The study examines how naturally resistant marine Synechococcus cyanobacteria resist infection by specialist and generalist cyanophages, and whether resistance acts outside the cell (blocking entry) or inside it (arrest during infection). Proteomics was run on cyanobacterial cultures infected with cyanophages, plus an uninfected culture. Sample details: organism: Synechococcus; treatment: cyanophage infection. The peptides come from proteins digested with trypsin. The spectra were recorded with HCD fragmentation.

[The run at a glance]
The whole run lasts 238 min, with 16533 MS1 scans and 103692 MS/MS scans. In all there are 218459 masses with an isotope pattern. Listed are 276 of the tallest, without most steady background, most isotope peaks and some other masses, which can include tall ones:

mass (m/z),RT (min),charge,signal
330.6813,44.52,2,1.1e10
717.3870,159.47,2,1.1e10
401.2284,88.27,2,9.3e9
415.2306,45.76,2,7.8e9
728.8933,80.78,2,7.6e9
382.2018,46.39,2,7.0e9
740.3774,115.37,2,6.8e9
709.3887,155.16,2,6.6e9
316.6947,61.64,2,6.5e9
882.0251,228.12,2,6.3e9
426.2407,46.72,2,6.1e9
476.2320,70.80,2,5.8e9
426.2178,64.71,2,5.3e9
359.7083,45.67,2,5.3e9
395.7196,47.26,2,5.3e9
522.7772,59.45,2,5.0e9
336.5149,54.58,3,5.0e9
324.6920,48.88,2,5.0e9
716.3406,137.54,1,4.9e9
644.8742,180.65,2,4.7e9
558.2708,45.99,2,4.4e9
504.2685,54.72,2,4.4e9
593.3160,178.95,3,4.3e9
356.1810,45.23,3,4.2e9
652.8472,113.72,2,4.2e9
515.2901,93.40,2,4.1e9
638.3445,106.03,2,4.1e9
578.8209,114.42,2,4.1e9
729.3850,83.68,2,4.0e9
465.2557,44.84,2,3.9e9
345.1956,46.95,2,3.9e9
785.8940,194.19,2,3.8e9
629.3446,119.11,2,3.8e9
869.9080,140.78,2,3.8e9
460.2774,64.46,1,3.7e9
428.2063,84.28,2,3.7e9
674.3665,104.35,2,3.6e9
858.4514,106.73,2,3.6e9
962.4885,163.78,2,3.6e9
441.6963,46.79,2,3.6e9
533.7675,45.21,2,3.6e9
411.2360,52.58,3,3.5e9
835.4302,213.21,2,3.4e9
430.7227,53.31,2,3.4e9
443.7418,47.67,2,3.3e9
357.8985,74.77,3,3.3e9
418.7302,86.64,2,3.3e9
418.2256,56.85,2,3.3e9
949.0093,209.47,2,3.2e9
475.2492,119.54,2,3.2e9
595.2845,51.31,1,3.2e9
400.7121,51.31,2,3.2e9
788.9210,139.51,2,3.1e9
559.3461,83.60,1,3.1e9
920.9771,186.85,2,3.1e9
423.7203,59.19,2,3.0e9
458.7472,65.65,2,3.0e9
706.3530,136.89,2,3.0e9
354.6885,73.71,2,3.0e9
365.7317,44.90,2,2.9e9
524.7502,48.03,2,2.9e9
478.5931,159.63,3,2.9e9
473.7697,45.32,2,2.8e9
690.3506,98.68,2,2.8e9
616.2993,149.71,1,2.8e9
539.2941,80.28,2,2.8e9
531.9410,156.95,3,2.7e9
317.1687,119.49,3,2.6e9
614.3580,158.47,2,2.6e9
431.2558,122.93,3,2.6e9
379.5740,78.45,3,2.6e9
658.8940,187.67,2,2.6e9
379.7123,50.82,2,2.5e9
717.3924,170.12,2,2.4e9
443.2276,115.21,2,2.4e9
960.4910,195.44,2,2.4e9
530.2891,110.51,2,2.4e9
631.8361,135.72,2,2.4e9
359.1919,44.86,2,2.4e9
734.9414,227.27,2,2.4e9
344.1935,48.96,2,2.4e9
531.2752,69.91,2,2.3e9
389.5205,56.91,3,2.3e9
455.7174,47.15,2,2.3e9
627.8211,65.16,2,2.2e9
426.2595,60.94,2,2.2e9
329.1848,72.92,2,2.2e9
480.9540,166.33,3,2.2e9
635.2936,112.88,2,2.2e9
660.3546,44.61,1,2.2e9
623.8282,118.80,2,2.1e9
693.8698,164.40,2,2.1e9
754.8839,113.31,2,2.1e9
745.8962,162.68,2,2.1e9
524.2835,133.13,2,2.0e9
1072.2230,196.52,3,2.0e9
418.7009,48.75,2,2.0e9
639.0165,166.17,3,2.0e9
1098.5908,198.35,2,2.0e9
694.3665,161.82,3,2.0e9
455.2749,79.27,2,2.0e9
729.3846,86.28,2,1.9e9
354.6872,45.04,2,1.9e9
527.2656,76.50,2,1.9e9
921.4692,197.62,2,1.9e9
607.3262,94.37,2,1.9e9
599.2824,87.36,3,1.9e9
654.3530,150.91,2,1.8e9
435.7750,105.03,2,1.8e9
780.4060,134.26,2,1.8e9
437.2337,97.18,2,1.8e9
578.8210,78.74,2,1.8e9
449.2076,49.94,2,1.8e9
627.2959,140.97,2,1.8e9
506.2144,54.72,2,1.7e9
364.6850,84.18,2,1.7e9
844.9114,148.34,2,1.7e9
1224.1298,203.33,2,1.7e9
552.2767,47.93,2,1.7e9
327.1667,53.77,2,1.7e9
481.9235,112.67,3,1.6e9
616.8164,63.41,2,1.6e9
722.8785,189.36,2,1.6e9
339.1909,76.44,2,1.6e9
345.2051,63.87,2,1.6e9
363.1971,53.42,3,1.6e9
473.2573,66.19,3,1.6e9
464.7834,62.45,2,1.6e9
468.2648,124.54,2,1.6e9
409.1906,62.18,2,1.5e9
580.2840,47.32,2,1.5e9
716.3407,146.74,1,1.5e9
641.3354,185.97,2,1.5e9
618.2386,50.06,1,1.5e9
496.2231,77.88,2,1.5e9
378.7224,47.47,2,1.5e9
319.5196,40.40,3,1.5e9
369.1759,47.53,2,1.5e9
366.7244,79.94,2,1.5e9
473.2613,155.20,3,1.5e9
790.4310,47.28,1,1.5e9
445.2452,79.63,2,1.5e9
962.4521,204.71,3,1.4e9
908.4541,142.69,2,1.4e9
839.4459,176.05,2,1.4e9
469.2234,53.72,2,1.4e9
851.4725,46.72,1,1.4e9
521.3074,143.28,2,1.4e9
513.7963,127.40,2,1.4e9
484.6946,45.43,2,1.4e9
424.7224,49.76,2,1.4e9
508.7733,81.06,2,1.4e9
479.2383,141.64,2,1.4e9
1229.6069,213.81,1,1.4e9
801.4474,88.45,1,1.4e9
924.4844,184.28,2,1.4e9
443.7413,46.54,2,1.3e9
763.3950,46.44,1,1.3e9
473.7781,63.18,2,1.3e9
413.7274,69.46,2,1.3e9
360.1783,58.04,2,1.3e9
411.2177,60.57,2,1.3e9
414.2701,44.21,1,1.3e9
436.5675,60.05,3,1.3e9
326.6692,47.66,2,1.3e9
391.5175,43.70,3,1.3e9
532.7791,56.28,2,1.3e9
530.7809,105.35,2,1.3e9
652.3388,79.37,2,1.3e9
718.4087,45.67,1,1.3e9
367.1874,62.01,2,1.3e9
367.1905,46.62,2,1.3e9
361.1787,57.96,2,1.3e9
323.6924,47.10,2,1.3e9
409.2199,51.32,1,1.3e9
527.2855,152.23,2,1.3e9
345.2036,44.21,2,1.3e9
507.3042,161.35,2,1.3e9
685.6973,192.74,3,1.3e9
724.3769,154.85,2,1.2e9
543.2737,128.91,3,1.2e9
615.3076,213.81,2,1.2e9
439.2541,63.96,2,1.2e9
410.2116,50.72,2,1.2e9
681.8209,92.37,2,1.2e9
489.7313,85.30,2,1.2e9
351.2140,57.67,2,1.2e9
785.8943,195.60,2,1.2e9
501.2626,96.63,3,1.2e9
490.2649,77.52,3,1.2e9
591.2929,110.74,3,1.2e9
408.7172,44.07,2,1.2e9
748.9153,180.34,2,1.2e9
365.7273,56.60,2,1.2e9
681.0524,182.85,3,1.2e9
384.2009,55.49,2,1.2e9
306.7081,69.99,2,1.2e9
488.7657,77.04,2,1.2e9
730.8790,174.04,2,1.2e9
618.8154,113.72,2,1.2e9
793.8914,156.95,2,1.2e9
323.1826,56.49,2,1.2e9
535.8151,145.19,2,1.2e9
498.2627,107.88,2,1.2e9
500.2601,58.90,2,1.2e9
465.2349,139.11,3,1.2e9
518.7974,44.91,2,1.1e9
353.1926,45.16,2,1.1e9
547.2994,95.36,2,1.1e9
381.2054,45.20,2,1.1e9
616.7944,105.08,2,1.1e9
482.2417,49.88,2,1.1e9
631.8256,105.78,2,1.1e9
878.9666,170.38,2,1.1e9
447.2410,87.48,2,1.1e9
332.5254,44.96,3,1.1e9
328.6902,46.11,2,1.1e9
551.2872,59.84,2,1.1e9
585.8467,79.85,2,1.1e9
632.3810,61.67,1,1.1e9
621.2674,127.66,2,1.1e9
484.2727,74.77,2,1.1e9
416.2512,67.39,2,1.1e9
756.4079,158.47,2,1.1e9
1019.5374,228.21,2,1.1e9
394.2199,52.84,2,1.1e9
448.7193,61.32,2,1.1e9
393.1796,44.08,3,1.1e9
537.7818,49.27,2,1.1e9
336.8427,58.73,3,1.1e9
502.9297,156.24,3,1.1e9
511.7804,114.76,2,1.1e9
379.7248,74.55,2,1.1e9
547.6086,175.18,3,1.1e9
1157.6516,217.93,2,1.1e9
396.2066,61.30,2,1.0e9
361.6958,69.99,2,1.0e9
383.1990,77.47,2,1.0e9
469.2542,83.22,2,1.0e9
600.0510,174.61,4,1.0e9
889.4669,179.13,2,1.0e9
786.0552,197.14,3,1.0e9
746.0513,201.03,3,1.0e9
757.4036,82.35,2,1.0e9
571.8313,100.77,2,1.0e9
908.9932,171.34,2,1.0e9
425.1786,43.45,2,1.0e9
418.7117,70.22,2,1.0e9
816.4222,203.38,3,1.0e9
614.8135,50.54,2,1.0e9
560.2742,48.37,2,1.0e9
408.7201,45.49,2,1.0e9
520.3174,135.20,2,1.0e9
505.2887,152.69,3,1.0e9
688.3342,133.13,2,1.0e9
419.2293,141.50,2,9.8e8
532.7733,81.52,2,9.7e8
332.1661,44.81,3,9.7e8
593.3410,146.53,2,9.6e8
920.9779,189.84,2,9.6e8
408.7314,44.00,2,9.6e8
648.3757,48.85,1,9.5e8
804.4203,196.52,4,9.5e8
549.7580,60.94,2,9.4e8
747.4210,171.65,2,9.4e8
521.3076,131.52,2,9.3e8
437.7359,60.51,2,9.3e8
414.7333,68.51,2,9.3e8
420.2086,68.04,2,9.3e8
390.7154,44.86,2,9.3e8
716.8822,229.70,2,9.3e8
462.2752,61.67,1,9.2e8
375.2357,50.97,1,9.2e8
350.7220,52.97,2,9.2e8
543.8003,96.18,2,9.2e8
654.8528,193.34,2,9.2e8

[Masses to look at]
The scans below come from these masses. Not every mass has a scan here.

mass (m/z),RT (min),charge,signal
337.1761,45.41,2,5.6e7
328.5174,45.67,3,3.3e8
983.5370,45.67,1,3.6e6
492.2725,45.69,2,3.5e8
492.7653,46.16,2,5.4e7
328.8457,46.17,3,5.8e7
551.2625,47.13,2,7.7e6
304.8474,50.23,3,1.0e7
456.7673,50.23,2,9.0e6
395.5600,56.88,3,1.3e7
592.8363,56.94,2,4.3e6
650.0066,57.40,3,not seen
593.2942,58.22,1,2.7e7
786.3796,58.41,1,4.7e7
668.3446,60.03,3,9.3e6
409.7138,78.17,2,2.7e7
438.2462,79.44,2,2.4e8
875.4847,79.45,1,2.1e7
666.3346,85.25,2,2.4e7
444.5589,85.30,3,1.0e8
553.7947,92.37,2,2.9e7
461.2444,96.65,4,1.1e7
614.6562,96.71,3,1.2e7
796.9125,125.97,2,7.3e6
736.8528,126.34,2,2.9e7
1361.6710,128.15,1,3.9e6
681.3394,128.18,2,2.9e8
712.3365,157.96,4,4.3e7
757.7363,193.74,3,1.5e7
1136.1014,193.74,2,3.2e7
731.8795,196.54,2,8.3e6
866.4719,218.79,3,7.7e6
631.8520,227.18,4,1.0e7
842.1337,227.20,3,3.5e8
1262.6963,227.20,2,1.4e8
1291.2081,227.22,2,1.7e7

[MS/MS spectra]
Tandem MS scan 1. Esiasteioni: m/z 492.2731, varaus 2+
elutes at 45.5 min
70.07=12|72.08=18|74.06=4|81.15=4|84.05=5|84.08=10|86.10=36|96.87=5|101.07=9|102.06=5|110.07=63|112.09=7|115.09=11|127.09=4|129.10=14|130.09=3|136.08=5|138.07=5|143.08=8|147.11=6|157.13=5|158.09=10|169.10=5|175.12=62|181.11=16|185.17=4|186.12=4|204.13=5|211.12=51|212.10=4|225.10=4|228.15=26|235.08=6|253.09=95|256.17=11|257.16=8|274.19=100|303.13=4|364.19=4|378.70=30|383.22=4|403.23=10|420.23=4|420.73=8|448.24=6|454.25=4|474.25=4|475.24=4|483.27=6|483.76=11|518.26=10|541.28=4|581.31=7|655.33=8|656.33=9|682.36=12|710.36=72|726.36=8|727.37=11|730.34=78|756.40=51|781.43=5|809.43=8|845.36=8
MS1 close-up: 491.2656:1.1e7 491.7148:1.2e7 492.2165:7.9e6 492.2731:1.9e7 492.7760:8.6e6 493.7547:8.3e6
Matches:
  ARPNAAEVR (0.99)
Peak annotations: 175.12 = y1 | 274.19 = y2 | 403.23 = y3 | 756.40 = y7 | 378.70 = y7²⁺ | 228.15 = b2 | 581.31 = b6 | 710.36 = b7 | 809.43 = b8 | 158.09 = y1-NH3 | 257.16 = y2-NH3 | 448.24 = y8-NH3²⁺ | 211.12 = b2-NH3 | 682.36 = a7 | 781.43 = a8 | 483.27 = precursor-H2O²⁺ | 483.76 = precursor-NH3²⁺ | 115.09 = int(AA-CO) | 143.08 = int(AA) | 212.10 = int(PN) | 70.07 = P immonium | 72.08 = V immonium | 84.05 = E-H2O immonium | 102.06 = E immonium | 112.09 = R-NH3 immonium

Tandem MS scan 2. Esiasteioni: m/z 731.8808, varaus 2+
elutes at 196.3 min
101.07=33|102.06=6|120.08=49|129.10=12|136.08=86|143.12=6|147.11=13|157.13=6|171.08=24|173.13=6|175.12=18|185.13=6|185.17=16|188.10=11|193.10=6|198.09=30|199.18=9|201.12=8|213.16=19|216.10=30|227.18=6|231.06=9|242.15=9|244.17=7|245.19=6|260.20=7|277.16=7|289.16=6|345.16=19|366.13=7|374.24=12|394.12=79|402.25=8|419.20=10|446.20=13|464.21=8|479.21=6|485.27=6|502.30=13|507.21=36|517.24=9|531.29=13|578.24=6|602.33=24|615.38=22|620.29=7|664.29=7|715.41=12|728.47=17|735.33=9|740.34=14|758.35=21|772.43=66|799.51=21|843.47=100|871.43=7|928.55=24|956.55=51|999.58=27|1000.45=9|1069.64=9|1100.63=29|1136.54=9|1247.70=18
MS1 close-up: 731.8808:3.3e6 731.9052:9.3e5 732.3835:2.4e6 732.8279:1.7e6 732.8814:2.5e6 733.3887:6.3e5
Matches:
  DDYLIAGLAEINR (0.99)
Peak annotations: 175.12 = y1 | 289.16 = y2 | 402.25 = y3 | 531.29 = y4 | 602.33 = y5 | 715.41 = y6 | 772.43 = y7 | 843.47 = y8 | 956.55 = y9 | 1069.64 = y10 | 231.06 = b2 | 394.12 = b3 | 507.21 = b4 | 620.29 = b5 | 366.13 = a3 | 479.21 = a4 | 157.13 = int(IA-CO) | 185.13 = int(IA) | 199.18 = int(LI-CO) | 227.18 = int(LI) | 242.15 = int(IAG) | 277.16 = int(YL) | 102.06 = E immonium | 136.08 = Y immonium

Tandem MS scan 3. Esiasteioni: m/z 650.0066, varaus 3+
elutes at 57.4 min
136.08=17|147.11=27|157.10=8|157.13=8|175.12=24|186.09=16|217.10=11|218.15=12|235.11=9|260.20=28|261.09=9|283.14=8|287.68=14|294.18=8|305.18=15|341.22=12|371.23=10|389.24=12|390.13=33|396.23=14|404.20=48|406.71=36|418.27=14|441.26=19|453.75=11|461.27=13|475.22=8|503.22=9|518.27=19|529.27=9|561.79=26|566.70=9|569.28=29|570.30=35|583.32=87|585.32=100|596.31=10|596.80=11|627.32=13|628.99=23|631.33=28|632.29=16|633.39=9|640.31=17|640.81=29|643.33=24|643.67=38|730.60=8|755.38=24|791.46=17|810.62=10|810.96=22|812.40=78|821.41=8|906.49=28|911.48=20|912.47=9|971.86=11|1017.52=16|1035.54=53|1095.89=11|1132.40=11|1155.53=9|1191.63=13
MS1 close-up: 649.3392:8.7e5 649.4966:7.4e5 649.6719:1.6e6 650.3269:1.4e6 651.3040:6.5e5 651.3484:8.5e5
Matches:
  RGQVEGQGVEDGTSKISAK as its M+2 isotope (0.99)
Peak annotations: 147.11 = y1 | 218.15 = y2 | 305.18 = y3 | 418.27 = y4 | 633.39 = y6 | 791.46 = y8 | 396.23 = y8²⁺ | 906.49 = y9 | 453.75 = y9²⁺ | 1035.54 = y10 | 518.27 = y10²⁺ | 1191.63 = y12 | 596.31 = y12²⁺ | 441.26 = b4 | 570.30 = b5 | 627.32 = b6 | 755.38 = b7 | 812.40 = b8 | 406.71 = b8²⁺ | 911.48 = b9 | 1155.53 = b11 | 821.41 = b16²⁺ | 1017.52 = y10-H2O | 569.28 = b11-H2O²⁺ | 643.33 = precursor-H2O³⁺ | 643.67 = precursor-NH3³⁺ | 157.10 = int(GV) | 186.09 = int(GQ)

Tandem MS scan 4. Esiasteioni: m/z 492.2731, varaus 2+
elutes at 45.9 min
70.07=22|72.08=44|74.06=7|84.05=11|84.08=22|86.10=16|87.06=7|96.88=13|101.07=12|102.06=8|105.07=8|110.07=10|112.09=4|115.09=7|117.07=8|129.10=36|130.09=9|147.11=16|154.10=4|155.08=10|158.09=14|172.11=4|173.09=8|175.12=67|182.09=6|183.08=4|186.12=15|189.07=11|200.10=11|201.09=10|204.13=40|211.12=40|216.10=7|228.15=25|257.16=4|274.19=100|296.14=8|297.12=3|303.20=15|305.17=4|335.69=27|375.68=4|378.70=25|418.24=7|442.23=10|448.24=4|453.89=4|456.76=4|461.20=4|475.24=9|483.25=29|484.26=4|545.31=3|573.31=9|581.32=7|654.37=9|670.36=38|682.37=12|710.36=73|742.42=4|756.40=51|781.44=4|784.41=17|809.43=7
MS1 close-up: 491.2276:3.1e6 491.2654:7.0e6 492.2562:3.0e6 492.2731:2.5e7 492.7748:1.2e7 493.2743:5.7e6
Same precursor as scan 1 and at about the same time. Shared peaks include scan 1's b2, b6, b7, b8, y1, y2, y7 and y7²⁺.
Matches:
  ARPNAAEVR (0.99)
Peak annotations: 175.12 = y1 | 274.19 = y2 | 545.31 = y5 | 756.40 = y7 | 378.70 = y7²⁺ | 456.76 = y8²⁺ | 228.15 = b2 | 581.32 = b6 | 710.36 = b7 | 809.43 = b8 | 158.09 = y1-NH3 | 257.16 = y2-NH3 | 448.24 = y8-NH3²⁺ | 211.12 = b2-NH3 | 682.37 = a7 | 173.09 = int(AE-CO) | 183.08 = int(AE-H2O) | 201.09 = int(AE) | 70.07 = P immonium | 72.08 = V immonium | 84.05 = E-H2O immonium | 87.06 = N immonium | 102.06 = E immonium | 112.09 = R-NH3 immonium

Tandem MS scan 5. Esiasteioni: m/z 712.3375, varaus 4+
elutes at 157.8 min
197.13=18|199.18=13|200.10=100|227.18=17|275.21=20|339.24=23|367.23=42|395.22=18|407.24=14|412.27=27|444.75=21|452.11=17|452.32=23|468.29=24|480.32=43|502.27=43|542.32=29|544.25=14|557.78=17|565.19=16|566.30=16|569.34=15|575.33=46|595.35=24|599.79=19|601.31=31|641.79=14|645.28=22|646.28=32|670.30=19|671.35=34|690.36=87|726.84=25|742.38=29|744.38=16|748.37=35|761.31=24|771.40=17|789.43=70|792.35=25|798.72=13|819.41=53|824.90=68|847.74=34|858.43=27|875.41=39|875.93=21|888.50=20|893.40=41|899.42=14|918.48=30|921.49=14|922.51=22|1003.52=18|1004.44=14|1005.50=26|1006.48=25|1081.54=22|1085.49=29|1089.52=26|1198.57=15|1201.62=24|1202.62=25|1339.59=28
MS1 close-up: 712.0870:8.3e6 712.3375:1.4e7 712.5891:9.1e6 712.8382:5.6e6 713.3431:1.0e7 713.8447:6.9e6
Matches: no confident match

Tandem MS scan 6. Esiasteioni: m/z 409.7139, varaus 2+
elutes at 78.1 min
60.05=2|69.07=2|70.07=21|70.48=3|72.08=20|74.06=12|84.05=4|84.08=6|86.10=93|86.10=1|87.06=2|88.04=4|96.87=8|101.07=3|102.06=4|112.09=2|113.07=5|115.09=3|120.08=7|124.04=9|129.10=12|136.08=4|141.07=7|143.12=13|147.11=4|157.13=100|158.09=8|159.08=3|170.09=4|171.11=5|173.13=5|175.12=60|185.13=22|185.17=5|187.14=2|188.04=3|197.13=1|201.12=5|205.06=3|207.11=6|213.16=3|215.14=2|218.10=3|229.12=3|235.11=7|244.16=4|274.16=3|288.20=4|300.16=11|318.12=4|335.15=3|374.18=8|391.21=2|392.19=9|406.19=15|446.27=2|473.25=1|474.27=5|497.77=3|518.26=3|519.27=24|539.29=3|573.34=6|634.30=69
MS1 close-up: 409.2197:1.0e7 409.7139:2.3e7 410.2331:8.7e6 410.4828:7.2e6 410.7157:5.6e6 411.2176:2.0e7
Matches:
  AIDLAC(cam)R (0.95)
Peak annotations: 175.12 = y1 | 335.15 = y2 | 406.19 = y3 | 519.27 = y4 | 634.30 = y5 | 185.13 = b2 | 300.16 = b3 | 158.09 = y1-NH3 | 318.12 = y2-NH3 | 157.13 = a2 | 201.12 = int(ID-CO) | 229.12 = int(ID) | 86.10 = L/I immonium | 88.04 = D immonium | 112.09 = R-NH3 immonium

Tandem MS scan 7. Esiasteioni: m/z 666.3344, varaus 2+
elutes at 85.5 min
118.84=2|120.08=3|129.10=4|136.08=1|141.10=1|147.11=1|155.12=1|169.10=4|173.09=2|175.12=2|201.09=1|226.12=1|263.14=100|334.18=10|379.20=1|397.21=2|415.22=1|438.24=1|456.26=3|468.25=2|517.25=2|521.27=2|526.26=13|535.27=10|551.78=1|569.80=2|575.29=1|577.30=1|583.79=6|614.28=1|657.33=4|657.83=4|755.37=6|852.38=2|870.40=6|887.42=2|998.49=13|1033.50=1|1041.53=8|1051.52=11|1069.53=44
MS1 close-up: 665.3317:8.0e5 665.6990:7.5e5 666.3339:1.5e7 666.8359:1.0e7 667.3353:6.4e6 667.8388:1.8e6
Matches:
  EAVRPSDDKAPF (0.99)
Peak annotations: 263.14 = y2 | 334.18 = y3 | 577.30 = y5 | 201.09 = b2 | 456.26 = b4 | 755.37 = b7 | 870.40 = b8 | 998.49 = b9 | 1069.53 = b10 | 535.27 = b10²⁺ | 583.79 = b11²⁺ | 438.24 = b4-H2O | 852.38 = b8-H2O | 1051.52 = b10-H2O | 526.26 = b10-H2O²⁺ | 173.09 = a2 | 1041.53 = a10 | 657.33 = precursor-H2O²⁺ | 657.83 = precursor-NH3²⁺ | 141.10 = int(AP-CO) | 169.10 = int(AP) | 614.28 = int(PSDDKA) | 120.08 = F immonium

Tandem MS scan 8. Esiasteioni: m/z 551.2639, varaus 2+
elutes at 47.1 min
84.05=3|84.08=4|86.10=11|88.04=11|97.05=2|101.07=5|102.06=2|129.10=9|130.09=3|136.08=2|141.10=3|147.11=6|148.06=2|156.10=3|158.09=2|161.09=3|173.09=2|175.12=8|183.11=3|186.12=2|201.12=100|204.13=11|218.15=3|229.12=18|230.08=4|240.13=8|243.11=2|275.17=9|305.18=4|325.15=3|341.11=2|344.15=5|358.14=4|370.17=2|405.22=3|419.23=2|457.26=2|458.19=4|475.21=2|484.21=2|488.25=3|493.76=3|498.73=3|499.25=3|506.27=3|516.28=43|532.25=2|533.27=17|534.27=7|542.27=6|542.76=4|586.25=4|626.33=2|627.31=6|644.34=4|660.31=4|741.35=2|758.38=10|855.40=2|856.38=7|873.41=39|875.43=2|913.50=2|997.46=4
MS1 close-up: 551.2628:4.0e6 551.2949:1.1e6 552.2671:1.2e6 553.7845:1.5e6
Matches:
  DIDNQPNSAK (0.99)
Peak annotations: 147.11 = y1 | 218.15 = y2 | 305.18 = y3 | 516.28 = y5 | 644.34 = y6 | 758.38 = y7 | 873.41 = y8 | 229.12 = b2 | 344.15 = b3 | 458.19 = b4 | 586.25 = b5 | 129.10 = y1-H2O | 130.09 = y1-NH3 | 499.25 = y5-NH3 | 626.33 = y6-H2O | 627.31 = y6-NH3 | 741.35 = y7-NH3 | 855.40 = y8-H2O | 856.38 = y8-NH3 | 88.04 = a1 | 201.12 = a2 | 230.08 = int(DN) | 243.11 = int(NQ) | 358.14 = int(DNQ) | 370.17 = int(PNSA) | 84.05 = Q-NH3 immonium | 84.08 = K-NH3 immonium | 86.10 = L/I immonium | 101.07 = Q immonium

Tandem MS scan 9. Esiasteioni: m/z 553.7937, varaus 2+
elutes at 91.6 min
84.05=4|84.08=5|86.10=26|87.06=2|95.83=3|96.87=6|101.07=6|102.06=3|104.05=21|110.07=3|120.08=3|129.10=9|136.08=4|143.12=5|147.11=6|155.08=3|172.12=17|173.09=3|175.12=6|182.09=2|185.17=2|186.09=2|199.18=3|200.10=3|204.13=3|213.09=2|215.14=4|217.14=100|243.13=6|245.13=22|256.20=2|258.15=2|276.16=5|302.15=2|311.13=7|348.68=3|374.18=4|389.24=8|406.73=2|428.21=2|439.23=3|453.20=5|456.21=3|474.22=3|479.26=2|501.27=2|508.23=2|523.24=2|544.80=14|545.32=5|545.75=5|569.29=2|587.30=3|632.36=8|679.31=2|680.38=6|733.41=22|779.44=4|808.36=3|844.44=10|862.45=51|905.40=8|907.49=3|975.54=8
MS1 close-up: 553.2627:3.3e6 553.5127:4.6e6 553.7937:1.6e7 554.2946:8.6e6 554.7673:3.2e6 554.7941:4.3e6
Matches:
  MIETSGVIEK (0.99)
Peak annotations: 147.11 = y1 | 276.16 = y2 | 389.24 = y3 | 632.36 = y6 | 733.41 = y7 | 862.45 = y8 | 975.54 = y9 | 245.13 = b2 | 374.18 = b3 | 129.10 = y1-H2O | 258.15 = y2-H2O | 844.44 = y8-H2O | 479.26 = y9-H2O²⁺ | 217.14 = a2 | 215.14 = int(IE-CO) | 243.13 = int(IE) | 84.05 = E-H2O immonium | 84.08 = K-NH3 immonium | 86.10 = L/I immonium | 102.06 = E immonium | 104.05 = M immonium

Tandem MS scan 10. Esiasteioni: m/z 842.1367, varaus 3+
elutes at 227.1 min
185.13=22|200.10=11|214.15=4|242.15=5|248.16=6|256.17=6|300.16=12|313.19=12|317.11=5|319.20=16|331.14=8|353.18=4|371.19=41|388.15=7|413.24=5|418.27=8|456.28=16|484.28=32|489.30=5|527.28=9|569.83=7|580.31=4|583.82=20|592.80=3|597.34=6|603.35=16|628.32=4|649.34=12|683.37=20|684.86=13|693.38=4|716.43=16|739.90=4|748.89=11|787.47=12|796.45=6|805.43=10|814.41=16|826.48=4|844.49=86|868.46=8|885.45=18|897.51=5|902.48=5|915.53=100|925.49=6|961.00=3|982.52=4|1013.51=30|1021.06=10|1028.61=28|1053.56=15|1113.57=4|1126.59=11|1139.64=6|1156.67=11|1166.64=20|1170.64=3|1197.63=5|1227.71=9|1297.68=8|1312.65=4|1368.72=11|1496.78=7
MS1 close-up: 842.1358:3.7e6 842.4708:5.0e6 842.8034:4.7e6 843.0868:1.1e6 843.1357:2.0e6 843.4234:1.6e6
Matches:
  AIADLPSKEQLMAQIAGAINAVATK (0.99)
Peak annotations: 248.16 = y2 | 319.20 = y3 | 418.27 = y4 | 489.30 = y5 | 603.35 = y6 | 716.43 = y7 | 787.47 = y8 | 844.49 = y9 | 915.53 = y10 | 1028.61 = y11 | 1156.67 = y12 | 1227.71 = y13 | 1021.06 = y20²⁺ | 1170.64 = y23²⁺ | 185.13 = b2 | 256.17 = b3 | 371.19 = b4 | 484.28 = b5 | 796.45 = b8 | 925.49 = b9 | 1053.56 = b10 | 527.28 = b10²⁺ | 1166.64 = b11 | 583.82 = b11²⁺ | 1297.68 = b12 | 649.34 = b12²⁺ | 1368.72 = b13 | 684.86 = b13²⁺ | 1496.78 = b14 | 748.89 = b14²⁺ | 805.43 = b15²⁺ | 826.48 = y9-H2O | 897.51 = y10-H2O | 1139.64 = y12-NH3 | 569.83 = y12-H2O²⁺ | 1126.59 = y22-NH3²⁺ | 353.18 = b4-H2O | 456.28 = a5 | 200.10 = int(AQ) | 214.15 = int(QL-CO) | 242.15 = int(QL) | 300.16 = int(IAD) | 313.19 = int(PSK) | 331.14 = int(MAQ) | 413.24 = int(IADL) | 683.37 = int(PSKEQL)

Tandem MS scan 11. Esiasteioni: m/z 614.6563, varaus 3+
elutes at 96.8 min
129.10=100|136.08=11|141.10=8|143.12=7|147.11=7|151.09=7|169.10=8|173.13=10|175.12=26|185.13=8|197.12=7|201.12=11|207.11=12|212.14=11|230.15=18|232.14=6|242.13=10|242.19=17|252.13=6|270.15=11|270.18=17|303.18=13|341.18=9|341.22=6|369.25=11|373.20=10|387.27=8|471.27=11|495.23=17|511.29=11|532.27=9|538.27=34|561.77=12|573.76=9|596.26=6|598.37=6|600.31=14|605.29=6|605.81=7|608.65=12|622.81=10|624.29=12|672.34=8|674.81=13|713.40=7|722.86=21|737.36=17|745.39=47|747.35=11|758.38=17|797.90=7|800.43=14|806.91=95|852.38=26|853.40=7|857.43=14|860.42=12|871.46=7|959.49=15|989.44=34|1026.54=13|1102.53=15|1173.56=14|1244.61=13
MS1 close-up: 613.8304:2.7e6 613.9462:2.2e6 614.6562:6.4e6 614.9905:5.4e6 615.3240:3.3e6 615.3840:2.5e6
Matches:
  KTPATVAAIHDSAFEQR (0.99)
Peak annotations: 175.12 = y1 | 303.18 = y2 | 737.36 = y6 | 852.38 = y7 | 989.44 = y8 | 495.23 = y8²⁺ | 1102.53 = y9 | 1173.56 = y10 | 1244.61 = y11 | 622.81 = y11²⁺ | 672.34 = y12²⁺ | 722.86 = y13²⁺ | 758.38 = y14²⁺ | 806.91 = y15²⁺ | 538.27 = y15³⁺ | 857.43 = y16²⁺ | 230.15 = b2 | 797.90 = y15-H2O²⁺ | 212.14 = b2-H2O | 608.65 = precursor-H2O³⁺ | 141.10 = int(PA-CO) | 169.10 = int(PA) | 173.13 = int(TV-CO) | 185.13 = int(AI) | 201.12 = int(TV) | 252.13 = int(TPA-H2O) | 270.15 = int(TPA) | 511.29 = int(PATVAA)

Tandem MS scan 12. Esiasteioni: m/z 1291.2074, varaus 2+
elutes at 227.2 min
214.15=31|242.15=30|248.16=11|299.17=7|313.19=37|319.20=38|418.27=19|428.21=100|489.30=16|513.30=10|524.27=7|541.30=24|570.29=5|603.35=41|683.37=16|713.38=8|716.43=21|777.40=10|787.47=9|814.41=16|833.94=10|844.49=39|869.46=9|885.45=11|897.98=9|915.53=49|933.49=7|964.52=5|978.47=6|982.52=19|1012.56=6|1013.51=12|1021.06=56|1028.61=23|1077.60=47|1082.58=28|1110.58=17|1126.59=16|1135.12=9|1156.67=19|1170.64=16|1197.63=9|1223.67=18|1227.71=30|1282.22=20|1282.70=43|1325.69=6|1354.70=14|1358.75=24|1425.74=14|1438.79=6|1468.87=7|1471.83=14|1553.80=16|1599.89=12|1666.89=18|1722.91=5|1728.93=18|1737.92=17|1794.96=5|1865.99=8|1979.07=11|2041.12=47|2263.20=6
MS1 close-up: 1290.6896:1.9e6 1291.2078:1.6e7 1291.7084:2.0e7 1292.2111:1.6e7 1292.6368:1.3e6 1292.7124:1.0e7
Matches: not identified

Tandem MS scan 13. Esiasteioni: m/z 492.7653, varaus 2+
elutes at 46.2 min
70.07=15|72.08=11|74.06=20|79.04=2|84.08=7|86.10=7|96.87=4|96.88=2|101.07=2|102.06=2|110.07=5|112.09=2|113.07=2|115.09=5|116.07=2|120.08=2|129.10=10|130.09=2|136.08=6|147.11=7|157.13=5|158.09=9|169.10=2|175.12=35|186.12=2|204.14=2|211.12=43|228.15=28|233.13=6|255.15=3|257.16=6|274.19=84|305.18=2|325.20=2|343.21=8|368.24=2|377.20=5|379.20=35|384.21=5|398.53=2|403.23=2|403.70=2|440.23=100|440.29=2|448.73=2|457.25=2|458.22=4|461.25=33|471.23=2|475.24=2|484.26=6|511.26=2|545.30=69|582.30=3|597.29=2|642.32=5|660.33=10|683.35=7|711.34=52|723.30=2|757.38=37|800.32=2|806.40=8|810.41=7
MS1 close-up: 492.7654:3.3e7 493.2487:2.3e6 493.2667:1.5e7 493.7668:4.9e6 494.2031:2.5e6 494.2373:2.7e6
Against scan 1, this peptide measures about 0.98 Da heavier. The peaks in common include scan 1's b2, y1, y2 and y3. Shifted by that mass, divided by the ion's charge: that scan's b6 to 582.30, b7 to 711.34, b8 to 810.41, y7 to 757.38, y7²⁺ to 379.20.
Matches:
  ARPN(deam)AAEVR (0.99)
Peak annotations: 175.12 = y1 | 274.19 = y2 | 403.23 = y3 | 545.30 = y5 | 660.33 = y6 | 757.38 = y7 | 379.20 = y7²⁺ | 457.25 = y8²⁺ | 228.15 = b2 | 325.20 = b3 | 440.23 = b4 | 511.26 = b5 | 582.30 = b6 | 711.34 = b7 | 810.41 = b8 | 158.09 = y1-NH3 | 257.16 = y2-NH3 | 642.32 = y6-H2O | 448.73 = y8-NH3²⁺ | 211.12 = b2-NH3 | 683.35 = a7 | 484.26 = precursor-NH3²⁺ | 70.07 = P immonium | 72.08 = V immonium | 102.06 = E immonium | 112.09 = R-NH3 immonium

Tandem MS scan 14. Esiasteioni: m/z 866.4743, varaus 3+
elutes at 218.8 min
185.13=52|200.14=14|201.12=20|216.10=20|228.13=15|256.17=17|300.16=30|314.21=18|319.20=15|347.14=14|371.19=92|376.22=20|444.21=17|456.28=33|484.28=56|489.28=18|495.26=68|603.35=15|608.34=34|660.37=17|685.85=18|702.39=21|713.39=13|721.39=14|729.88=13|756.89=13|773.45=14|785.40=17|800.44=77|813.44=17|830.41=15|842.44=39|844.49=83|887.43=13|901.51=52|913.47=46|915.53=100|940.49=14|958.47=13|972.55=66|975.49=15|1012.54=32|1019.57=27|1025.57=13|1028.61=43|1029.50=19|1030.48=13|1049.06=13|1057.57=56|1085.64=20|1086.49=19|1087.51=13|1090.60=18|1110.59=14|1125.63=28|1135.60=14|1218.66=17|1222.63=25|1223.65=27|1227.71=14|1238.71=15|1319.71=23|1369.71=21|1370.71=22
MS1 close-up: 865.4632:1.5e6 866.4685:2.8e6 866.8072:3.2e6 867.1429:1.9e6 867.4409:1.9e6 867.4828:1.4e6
Against scan 10, the neutral mass is about 73.01 Da heavier. Shared peaks include scan 10's b4, b5, y3, y6, y9, y10, y11 and y13. Moved by the same mass, divided by the ion's charge: scan 10's b12 to 1370.71, b12²⁺ to 685.85, b14²⁺ to 785.40, y20²⁺ to 1057.57.
Matches:
  AIADLPSK(cam)EQLM(ox)AQIAGAINAVATK (0.55)
  AIADLPSKE(cam)QLM(ox)AQIAGAINAVATK (0.15)
Peak annotations (best match): 319.20 = y3 | 603.35 = y6 | 844.49 = y9 | 915.53 = y10 | 1028.61 = y11 | 1227.71 = y13 | 1057.57 = y20²⁺ | 185.13 = b2 | 256.17 = b3 | 371.19 = b4 | 484.28 = b5 | 1110.59 = b10 | 1370.71 = b12 | 685.85 = b12²⁺ | 785.40 = b14²⁺ | 201.12 = y4-NH3²⁺ | 1025.57 = y20-CH4SO²⁺ | 1049.06 = y20-NH3²⁺ | 456.28 = a5 | 300.16 = int(IAD) | 347.14 = int(M(ox)AQ)

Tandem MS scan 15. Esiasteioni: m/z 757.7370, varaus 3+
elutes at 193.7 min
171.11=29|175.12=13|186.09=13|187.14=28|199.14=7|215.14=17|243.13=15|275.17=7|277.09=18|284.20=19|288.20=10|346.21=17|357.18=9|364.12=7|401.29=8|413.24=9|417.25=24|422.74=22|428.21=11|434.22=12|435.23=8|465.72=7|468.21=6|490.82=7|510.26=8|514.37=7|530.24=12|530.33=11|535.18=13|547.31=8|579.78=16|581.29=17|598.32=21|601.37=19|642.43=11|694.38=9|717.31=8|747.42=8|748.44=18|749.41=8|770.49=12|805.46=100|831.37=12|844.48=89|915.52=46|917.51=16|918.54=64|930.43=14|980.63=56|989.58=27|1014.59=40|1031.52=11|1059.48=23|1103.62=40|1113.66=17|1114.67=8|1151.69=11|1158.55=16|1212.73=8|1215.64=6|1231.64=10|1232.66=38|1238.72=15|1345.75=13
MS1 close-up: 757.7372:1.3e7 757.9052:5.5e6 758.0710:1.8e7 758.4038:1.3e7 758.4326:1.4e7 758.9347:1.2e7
Matches:
  TIQDMQNVEVVVAPSLLTEGK (0.99)
Peak annotations: 434.22 = y4 | 547.31 = y5 | 747.42 = y7 | 844.48 = y8 | 422.74 = y8²⁺ | 915.52 = y9 | 1014.59 = y10 | 1113.66 = y11 | 1212.73 = y12 | 215.14 = b2 | 831.37 = b7 | 930.43 = b8 | 1059.48 = b9 | 1158.55 = b10 | 187.14 = a2 | 357.18 = int(IQD)
Probably mixed in: AVIENALGFALAAQK (2+), giving 171.11 = b2 | 275.17 = y2 | 284.20 = b3 | 346.21 = y3 | 413.24 = b4 | 417.25 = y4 | 530.33 = y5 | 598.32 = b6 | 601.37 = y6 | 748.44 = y7 | 805.46 = y8 | 918.54 = y9 | 989.58 = y10 | 1103.62 = y11 | 1232.66 = y12 | 1345.75 = y13

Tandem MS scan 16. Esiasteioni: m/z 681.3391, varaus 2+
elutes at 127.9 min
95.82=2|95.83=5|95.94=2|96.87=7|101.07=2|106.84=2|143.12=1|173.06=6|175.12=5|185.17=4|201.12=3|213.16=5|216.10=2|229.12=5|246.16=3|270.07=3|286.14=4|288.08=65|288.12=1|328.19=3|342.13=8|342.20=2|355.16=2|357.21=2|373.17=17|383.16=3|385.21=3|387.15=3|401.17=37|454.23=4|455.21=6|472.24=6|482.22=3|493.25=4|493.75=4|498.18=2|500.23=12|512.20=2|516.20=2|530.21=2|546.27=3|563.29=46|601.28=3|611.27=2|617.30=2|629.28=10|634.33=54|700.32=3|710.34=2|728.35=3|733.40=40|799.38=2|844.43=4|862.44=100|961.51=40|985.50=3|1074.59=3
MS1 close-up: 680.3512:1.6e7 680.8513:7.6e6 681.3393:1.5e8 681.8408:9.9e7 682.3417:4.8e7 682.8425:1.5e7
Matches:
  DGDLVEVAPGYAR (0.99)
Peak annotations: 175.12 = y1 | 246.16 = y2 | 563.29 = y5 | 634.33 = y6 | 733.40 = y7 | 862.44 = y8 | 961.51 = y9 | 1074.59 = y10 | 173.06 = b2 | 288.08 = b3 | 401.17 = b4 | 500.23 = b5 | 629.28 = b6 | 728.35 = b7 | 799.38 = b8 | 546.27 = y5-NH3 | 617.30 = y6-NH3 | 844.43 = y8-H2O | 270.07 = b3-H2O | 383.16 = b4-H2O | 482.22 = b5-H2O | 611.27 = b6-H2O | 710.34 = b7-H2O | 373.17 = a4 | 472.24 = a5 | 601.28 = a6 | 185.17 = int(LV-CO) | 201.12 = int(DL-CO) | 213.16 = int(LV) | 229.12 = int(DL) | 286.14 = int(GDL) | 328.19 = int(DLV) | 342.20 = int(LVE) | 385.21 = int(GDLV)

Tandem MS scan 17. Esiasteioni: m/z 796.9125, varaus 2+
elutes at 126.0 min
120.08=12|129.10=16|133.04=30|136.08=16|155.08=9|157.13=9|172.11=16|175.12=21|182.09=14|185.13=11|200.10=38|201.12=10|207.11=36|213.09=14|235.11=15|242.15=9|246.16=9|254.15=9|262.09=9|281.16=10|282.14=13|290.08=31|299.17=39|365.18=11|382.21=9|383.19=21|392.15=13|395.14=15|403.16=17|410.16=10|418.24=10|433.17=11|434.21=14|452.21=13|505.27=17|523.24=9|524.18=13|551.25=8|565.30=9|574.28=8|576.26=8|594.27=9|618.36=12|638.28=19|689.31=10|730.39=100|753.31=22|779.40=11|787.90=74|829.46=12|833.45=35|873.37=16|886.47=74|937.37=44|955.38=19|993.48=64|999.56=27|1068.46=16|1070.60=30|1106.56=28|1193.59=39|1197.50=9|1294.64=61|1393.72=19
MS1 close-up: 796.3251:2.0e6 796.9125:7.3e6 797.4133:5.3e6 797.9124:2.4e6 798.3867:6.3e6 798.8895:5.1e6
Matches:
  QAVTSLC(cam)SQLSTAAR (0.90)
Peak annotations: 175.12 = y1 | 246.16 = y2 | 418.24 = y4 | 505.27 = y5 | 618.36 = y6 | 833.45 = y8 | 993.48 = y9 | 1106.56 = y10 | 1193.59 = y11 | 1294.64 = y12 | 1393.72 = y13 | 200.10 = b2 | 299.17 = b3 | 182.09 = b2-H2O | 281.16 = b3-H2O | 282.14 = b3-NH3 | 382.21 = b4-H2O | 383.19 = b4-NH3 | 172.11 = a2 | 787.90 = precursor-H2O²⁺ | 201.12 = int(VT) | 242.15 = int(QL) | 133.04 = C(cam) immonium

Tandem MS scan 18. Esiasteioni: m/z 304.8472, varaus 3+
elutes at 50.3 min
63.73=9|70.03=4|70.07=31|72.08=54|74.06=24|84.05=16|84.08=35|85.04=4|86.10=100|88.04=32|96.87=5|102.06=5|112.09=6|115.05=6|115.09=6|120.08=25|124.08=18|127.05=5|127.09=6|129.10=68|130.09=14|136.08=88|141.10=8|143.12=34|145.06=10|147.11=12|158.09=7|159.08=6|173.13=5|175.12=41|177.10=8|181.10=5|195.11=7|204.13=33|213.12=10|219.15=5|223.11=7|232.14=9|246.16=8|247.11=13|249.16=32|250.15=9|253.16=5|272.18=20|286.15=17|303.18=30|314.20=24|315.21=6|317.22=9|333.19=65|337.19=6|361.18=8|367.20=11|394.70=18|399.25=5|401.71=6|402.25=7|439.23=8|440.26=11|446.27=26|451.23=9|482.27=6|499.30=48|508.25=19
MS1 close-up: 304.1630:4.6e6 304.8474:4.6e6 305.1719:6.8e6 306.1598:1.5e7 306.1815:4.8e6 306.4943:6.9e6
Matches:
  DGLKPVQR (0.99)
Peak annotations: 175.12 = y1 | 303.18 = y2 | 402.25 = y3 | 499.30 = y4 | 250.15 = y4²⁺ | 314.20 = y5²⁺ | 399.25 = y7²⁺ | 158.09 = y1-NH3 | 286.15 = y2-NH3 | 482.27 = y4-NH3 | 88.04 = a1 | 145.06 = a2 | 70.07 = P immonium | 72.08 = V immonium | 84.05 = Q-NH3 immonium | 84.08 = K-NH3 immonium | 86.10 = L/I immonium | 112.09 = R-NH3 immonium

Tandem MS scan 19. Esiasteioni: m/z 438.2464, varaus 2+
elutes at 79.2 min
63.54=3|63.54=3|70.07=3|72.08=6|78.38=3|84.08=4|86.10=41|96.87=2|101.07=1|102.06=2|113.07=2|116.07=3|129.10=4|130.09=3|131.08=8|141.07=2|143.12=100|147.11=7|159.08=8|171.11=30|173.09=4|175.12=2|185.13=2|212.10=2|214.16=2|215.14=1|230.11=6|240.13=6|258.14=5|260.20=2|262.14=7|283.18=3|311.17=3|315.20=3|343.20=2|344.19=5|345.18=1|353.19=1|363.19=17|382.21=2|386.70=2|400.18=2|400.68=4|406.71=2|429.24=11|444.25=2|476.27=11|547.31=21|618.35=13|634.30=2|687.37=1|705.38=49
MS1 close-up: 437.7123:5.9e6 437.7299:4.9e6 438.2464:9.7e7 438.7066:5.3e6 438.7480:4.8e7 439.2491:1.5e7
Matches:
  GLSAAITDK (0.99)
Peak annotations: 147.11 = y1 | 262.14 = y2 | 363.19 = y3 | 476.27 = y4 | 547.31 = y5 | 618.35 = y6 | 705.38 = y7 | 353.19 = y7²⁺ | 171.11 = b2 | 258.14 = b3 | 129.10 = y1-H2O | 130.09 = y1-NH3 | 345.18 = y3-H2O | 687.37 = y7-H2O | 344.19 = y7-H2O²⁺ | 240.13 = b3-H2O | 311.17 = b4-H2O | 382.21 = b5-H2O | 143.12 = a2 | 429.24 = precursor-H2O²⁺ | 131.08 = int(SA-CO) | 141.07 = int(SA-H2O) | 159.08 = int(SA) | 185.13 = int(AI) | 212.10 = int(SAA-H2O) | 215.14 = int(IT) | 230.11 = int(SAA) | 343.20 = int(LSAA) | 84.08 = K-NH3 immonium | 86.10 = L/I immonium

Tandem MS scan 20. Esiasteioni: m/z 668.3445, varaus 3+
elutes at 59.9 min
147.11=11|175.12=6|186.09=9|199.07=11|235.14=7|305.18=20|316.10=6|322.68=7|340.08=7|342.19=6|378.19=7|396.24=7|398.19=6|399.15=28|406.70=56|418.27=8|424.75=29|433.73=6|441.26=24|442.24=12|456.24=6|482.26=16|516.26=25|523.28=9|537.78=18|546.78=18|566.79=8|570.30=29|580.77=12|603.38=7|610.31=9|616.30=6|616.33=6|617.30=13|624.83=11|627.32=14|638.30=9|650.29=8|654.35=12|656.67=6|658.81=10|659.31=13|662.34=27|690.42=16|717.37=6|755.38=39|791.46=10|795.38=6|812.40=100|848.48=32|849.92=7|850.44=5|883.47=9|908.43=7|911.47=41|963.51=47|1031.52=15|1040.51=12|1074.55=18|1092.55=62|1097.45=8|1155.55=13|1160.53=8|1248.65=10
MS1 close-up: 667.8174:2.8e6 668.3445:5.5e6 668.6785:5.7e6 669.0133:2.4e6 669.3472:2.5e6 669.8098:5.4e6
Matches:
  RGQVEGQGVEDGTSK(cam)ISAK (0.90)
Peak annotations: 147.11 = y1 | 305.18 = y3 | 418.27 = y4 | 603.38 = y5 | 690.42 = y6 | 791.46 = y7 | 396.24 = y7²⁺ | 848.48 = y8 | 424.75 = y8²⁺ | 963.51 = y9 | 482.26 = y9²⁺ | 1092.55 = y10 | 546.78 = y10²⁺ | 1248.65 = y12 | 624.83 = y12²⁺ | 717.37 = y14²⁺ | 342.19 = b3 | 441.26 = b4 | 570.30 = b5 | 627.32 = b6 | 755.38 = b7 | 378.19 = b7²⁺ | 812.40 = b8 | 406.70 = b8²⁺ | 911.47 = b9 | 456.24 = b9²⁺ | 1040.51 = b10 | 1155.55 = b11 | 849.92 = b16²⁺ | 1074.55 = y10-H2O | 537.78 = y10-H2O²⁺ | 795.38 = b8-NH3 | 398.19 = b8-NH3²⁺ | 883.47 = a9 | 662.34 = precursor-H2O³⁺ | 186.09 = int(GQ)

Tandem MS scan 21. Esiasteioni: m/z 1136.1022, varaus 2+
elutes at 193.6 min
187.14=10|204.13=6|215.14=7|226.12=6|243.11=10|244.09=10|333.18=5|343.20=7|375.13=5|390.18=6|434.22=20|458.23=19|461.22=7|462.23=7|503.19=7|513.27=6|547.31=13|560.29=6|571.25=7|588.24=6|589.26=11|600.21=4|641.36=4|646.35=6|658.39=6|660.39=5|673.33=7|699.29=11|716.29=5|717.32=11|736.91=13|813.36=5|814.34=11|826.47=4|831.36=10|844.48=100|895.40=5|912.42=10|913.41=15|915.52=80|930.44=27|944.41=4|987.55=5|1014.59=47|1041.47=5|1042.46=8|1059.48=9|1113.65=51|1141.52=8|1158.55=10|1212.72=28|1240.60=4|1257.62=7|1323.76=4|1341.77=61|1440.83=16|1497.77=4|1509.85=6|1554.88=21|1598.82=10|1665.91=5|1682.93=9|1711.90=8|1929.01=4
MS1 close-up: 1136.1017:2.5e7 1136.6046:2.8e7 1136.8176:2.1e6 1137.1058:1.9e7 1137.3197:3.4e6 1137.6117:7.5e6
Same neutral mass as scan 15, at another charge and at about the same time. The peaks in common include that scan's b10, y4, y5, y8, y9, y10, y11 and y12.
Matches:
  TIQDMQNVEVVVAPSLLTEGK (0.99)
Peak annotations: 204.13 = y2 | 333.18 = y3 | 434.22 = y4 | 547.31 = y5 | 660.39 = y6 | 844.48 = y8 | 915.52 = y9 | 1014.59 = y10 | 1113.65 = y11 | 1212.72 = y12 | 1341.77 = y13 | 1440.83 = y14 | 1554.88 = y15 | 1682.93 = y16 | 1929.01 = y18 | 215.14 = b2 | 343.20 = b3 | 458.23 = b4 | 589.26 = b5 | 717.32 = b6 | 831.36 = b7 | 930.44 = b8 | 1059.48 = b9 | 1158.55 = b10 | 1257.62 = b11 | 826.47 = y8-H2O | 1323.76 = y13-H2O | 1665.91 = y16-NH3 | 571.25 = b5-H2O | 813.36 = b7-H2O | 814.34 = b7-NH3 | 912.42 = b8-H2O | 913.41 = b8-NH3 | 1041.47 = b9-H2O | 1042.46 = b9-NH3 | 1141.52 = b10-NH3 | 1240.60 = b11-NH3 | 187.14 = a2 | 243.11 = int(QN) | 244.09 = int(QD) | 503.19 = int(QDMQ)

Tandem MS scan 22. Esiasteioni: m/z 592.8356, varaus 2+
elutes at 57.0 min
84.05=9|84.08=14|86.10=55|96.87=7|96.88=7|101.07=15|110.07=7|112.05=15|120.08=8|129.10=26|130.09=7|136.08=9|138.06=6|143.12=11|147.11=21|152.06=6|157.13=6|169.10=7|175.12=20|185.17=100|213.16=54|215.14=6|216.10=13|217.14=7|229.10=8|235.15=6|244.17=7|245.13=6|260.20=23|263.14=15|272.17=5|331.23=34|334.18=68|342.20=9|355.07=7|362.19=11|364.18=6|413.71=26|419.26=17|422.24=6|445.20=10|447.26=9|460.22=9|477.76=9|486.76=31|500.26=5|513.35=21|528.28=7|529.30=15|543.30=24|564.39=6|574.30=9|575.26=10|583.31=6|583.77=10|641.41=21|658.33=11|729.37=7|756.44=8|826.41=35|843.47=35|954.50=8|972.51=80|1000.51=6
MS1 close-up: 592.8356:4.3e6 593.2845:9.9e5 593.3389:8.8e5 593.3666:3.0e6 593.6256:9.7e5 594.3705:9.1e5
Matches:
  VIESDQPLRK (0.99)
Peak annotations: 147.11 = y1 | 513.35 = y4 | 641.41 = y5 | 756.44 = y6 | 843.47 = y7 | 422.24 = y7²⁺ | 972.51 = y8 | 486.76 = y8²⁺ | 543.30 = y9²⁺ | 213.16 = b2 | 342.20 = b3 | 129.10 = y1-H2O | 130.09 = y1-NH3 | 954.50 = y8-H2O | 477.76 = y8-H2O²⁺ | 185.17 = a2 | 84.05 = E-H2O immonium | 84.08 = K-NH3 immonium | 86.10 = L/I immonium | 101.07 = Q immonium

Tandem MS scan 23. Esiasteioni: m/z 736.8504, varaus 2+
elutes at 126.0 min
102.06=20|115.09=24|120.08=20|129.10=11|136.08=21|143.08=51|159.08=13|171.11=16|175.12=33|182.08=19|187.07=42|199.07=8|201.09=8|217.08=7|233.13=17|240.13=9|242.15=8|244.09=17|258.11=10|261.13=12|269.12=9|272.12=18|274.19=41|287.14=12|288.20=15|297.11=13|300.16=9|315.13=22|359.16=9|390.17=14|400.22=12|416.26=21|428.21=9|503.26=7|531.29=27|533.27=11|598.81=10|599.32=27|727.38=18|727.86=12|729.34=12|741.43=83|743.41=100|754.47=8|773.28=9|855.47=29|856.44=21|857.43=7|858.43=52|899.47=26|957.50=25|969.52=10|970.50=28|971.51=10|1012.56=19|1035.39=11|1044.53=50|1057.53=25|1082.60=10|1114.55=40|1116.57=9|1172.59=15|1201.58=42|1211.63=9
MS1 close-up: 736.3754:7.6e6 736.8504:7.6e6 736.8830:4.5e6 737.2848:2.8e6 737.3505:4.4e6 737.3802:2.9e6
Matches:
  AAESGSDNPLDQLR (0.99)
Peak annotations: 175.12 = y1 | 288.20 = y2 | 416.26 = y3 | 531.29 = y4 | 741.43 = y6 | 855.47 = y7 | 970.50 = y8 | 1057.53 = y9 | 1114.55 = y10 | 1201.58 = y11 | 143.08 = b2 | 272.12 = b3 | 359.16 = b4 | 115.09 = a2 | 102.06 = E immonium

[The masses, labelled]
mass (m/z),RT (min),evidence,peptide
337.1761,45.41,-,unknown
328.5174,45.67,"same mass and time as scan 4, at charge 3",ARPNAAEVR
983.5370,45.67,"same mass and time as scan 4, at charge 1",ARPNAAEVR
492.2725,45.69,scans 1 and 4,ARPNAAEVR
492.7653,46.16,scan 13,ARPN(deam)AAEVR
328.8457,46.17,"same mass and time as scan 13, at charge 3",ARPN(deam)AAEVR
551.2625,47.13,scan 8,DIDNQPNSAK
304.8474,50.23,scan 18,DGLKPVQR
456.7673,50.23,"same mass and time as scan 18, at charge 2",DGLKPVQR
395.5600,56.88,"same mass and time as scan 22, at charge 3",VIESDQPLRK
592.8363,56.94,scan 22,VIESDQPLRK
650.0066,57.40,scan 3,RGQVEGQGVEDGTSKISAK as its M+2 isotope
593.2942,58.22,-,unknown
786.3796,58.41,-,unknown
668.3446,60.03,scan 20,RGQVEGQGVEDGTSK(cam)ISAK
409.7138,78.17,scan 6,AIDLAC(cam)R
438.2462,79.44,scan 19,GLSAAITDK
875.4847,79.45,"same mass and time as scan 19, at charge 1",GLSAAITDK
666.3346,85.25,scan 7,EAVRPSDDKAPF
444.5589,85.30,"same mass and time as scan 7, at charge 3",EAVRPSDDKAPF
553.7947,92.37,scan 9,MIETSGVIEK
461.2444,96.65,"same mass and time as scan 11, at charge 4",KTPATVAAIHDSAFEQR
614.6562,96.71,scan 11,KTPATVAAIHDSAFEQR
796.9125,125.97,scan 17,QAVTSLC(cam)SQLSTAAR
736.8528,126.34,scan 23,AAESGSDNPLDQLR
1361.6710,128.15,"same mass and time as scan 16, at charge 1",DGDLVEVAPGYAR
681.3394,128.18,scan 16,DGDLVEVAPGYAR
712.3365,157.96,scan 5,unknown
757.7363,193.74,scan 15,TIQDMQNVEVVVAPSLLTEGK
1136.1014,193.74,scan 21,TIQDMQNVEVVVAPSLLTEGK
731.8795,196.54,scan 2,DDYLIAGLAEINR
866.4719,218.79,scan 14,AIADLPSK(cam)EQLM(ox)AQIAGAINAVATK (uncertain)
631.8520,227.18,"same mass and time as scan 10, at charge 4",AIADLPSKEQLMAQIAGAINAVATK
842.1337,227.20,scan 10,AIADLPSKEQLMAQIAGAINAVATK
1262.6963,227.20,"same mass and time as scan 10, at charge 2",AIADLPSKEQLMAQIAGAINAVATK
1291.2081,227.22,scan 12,unknown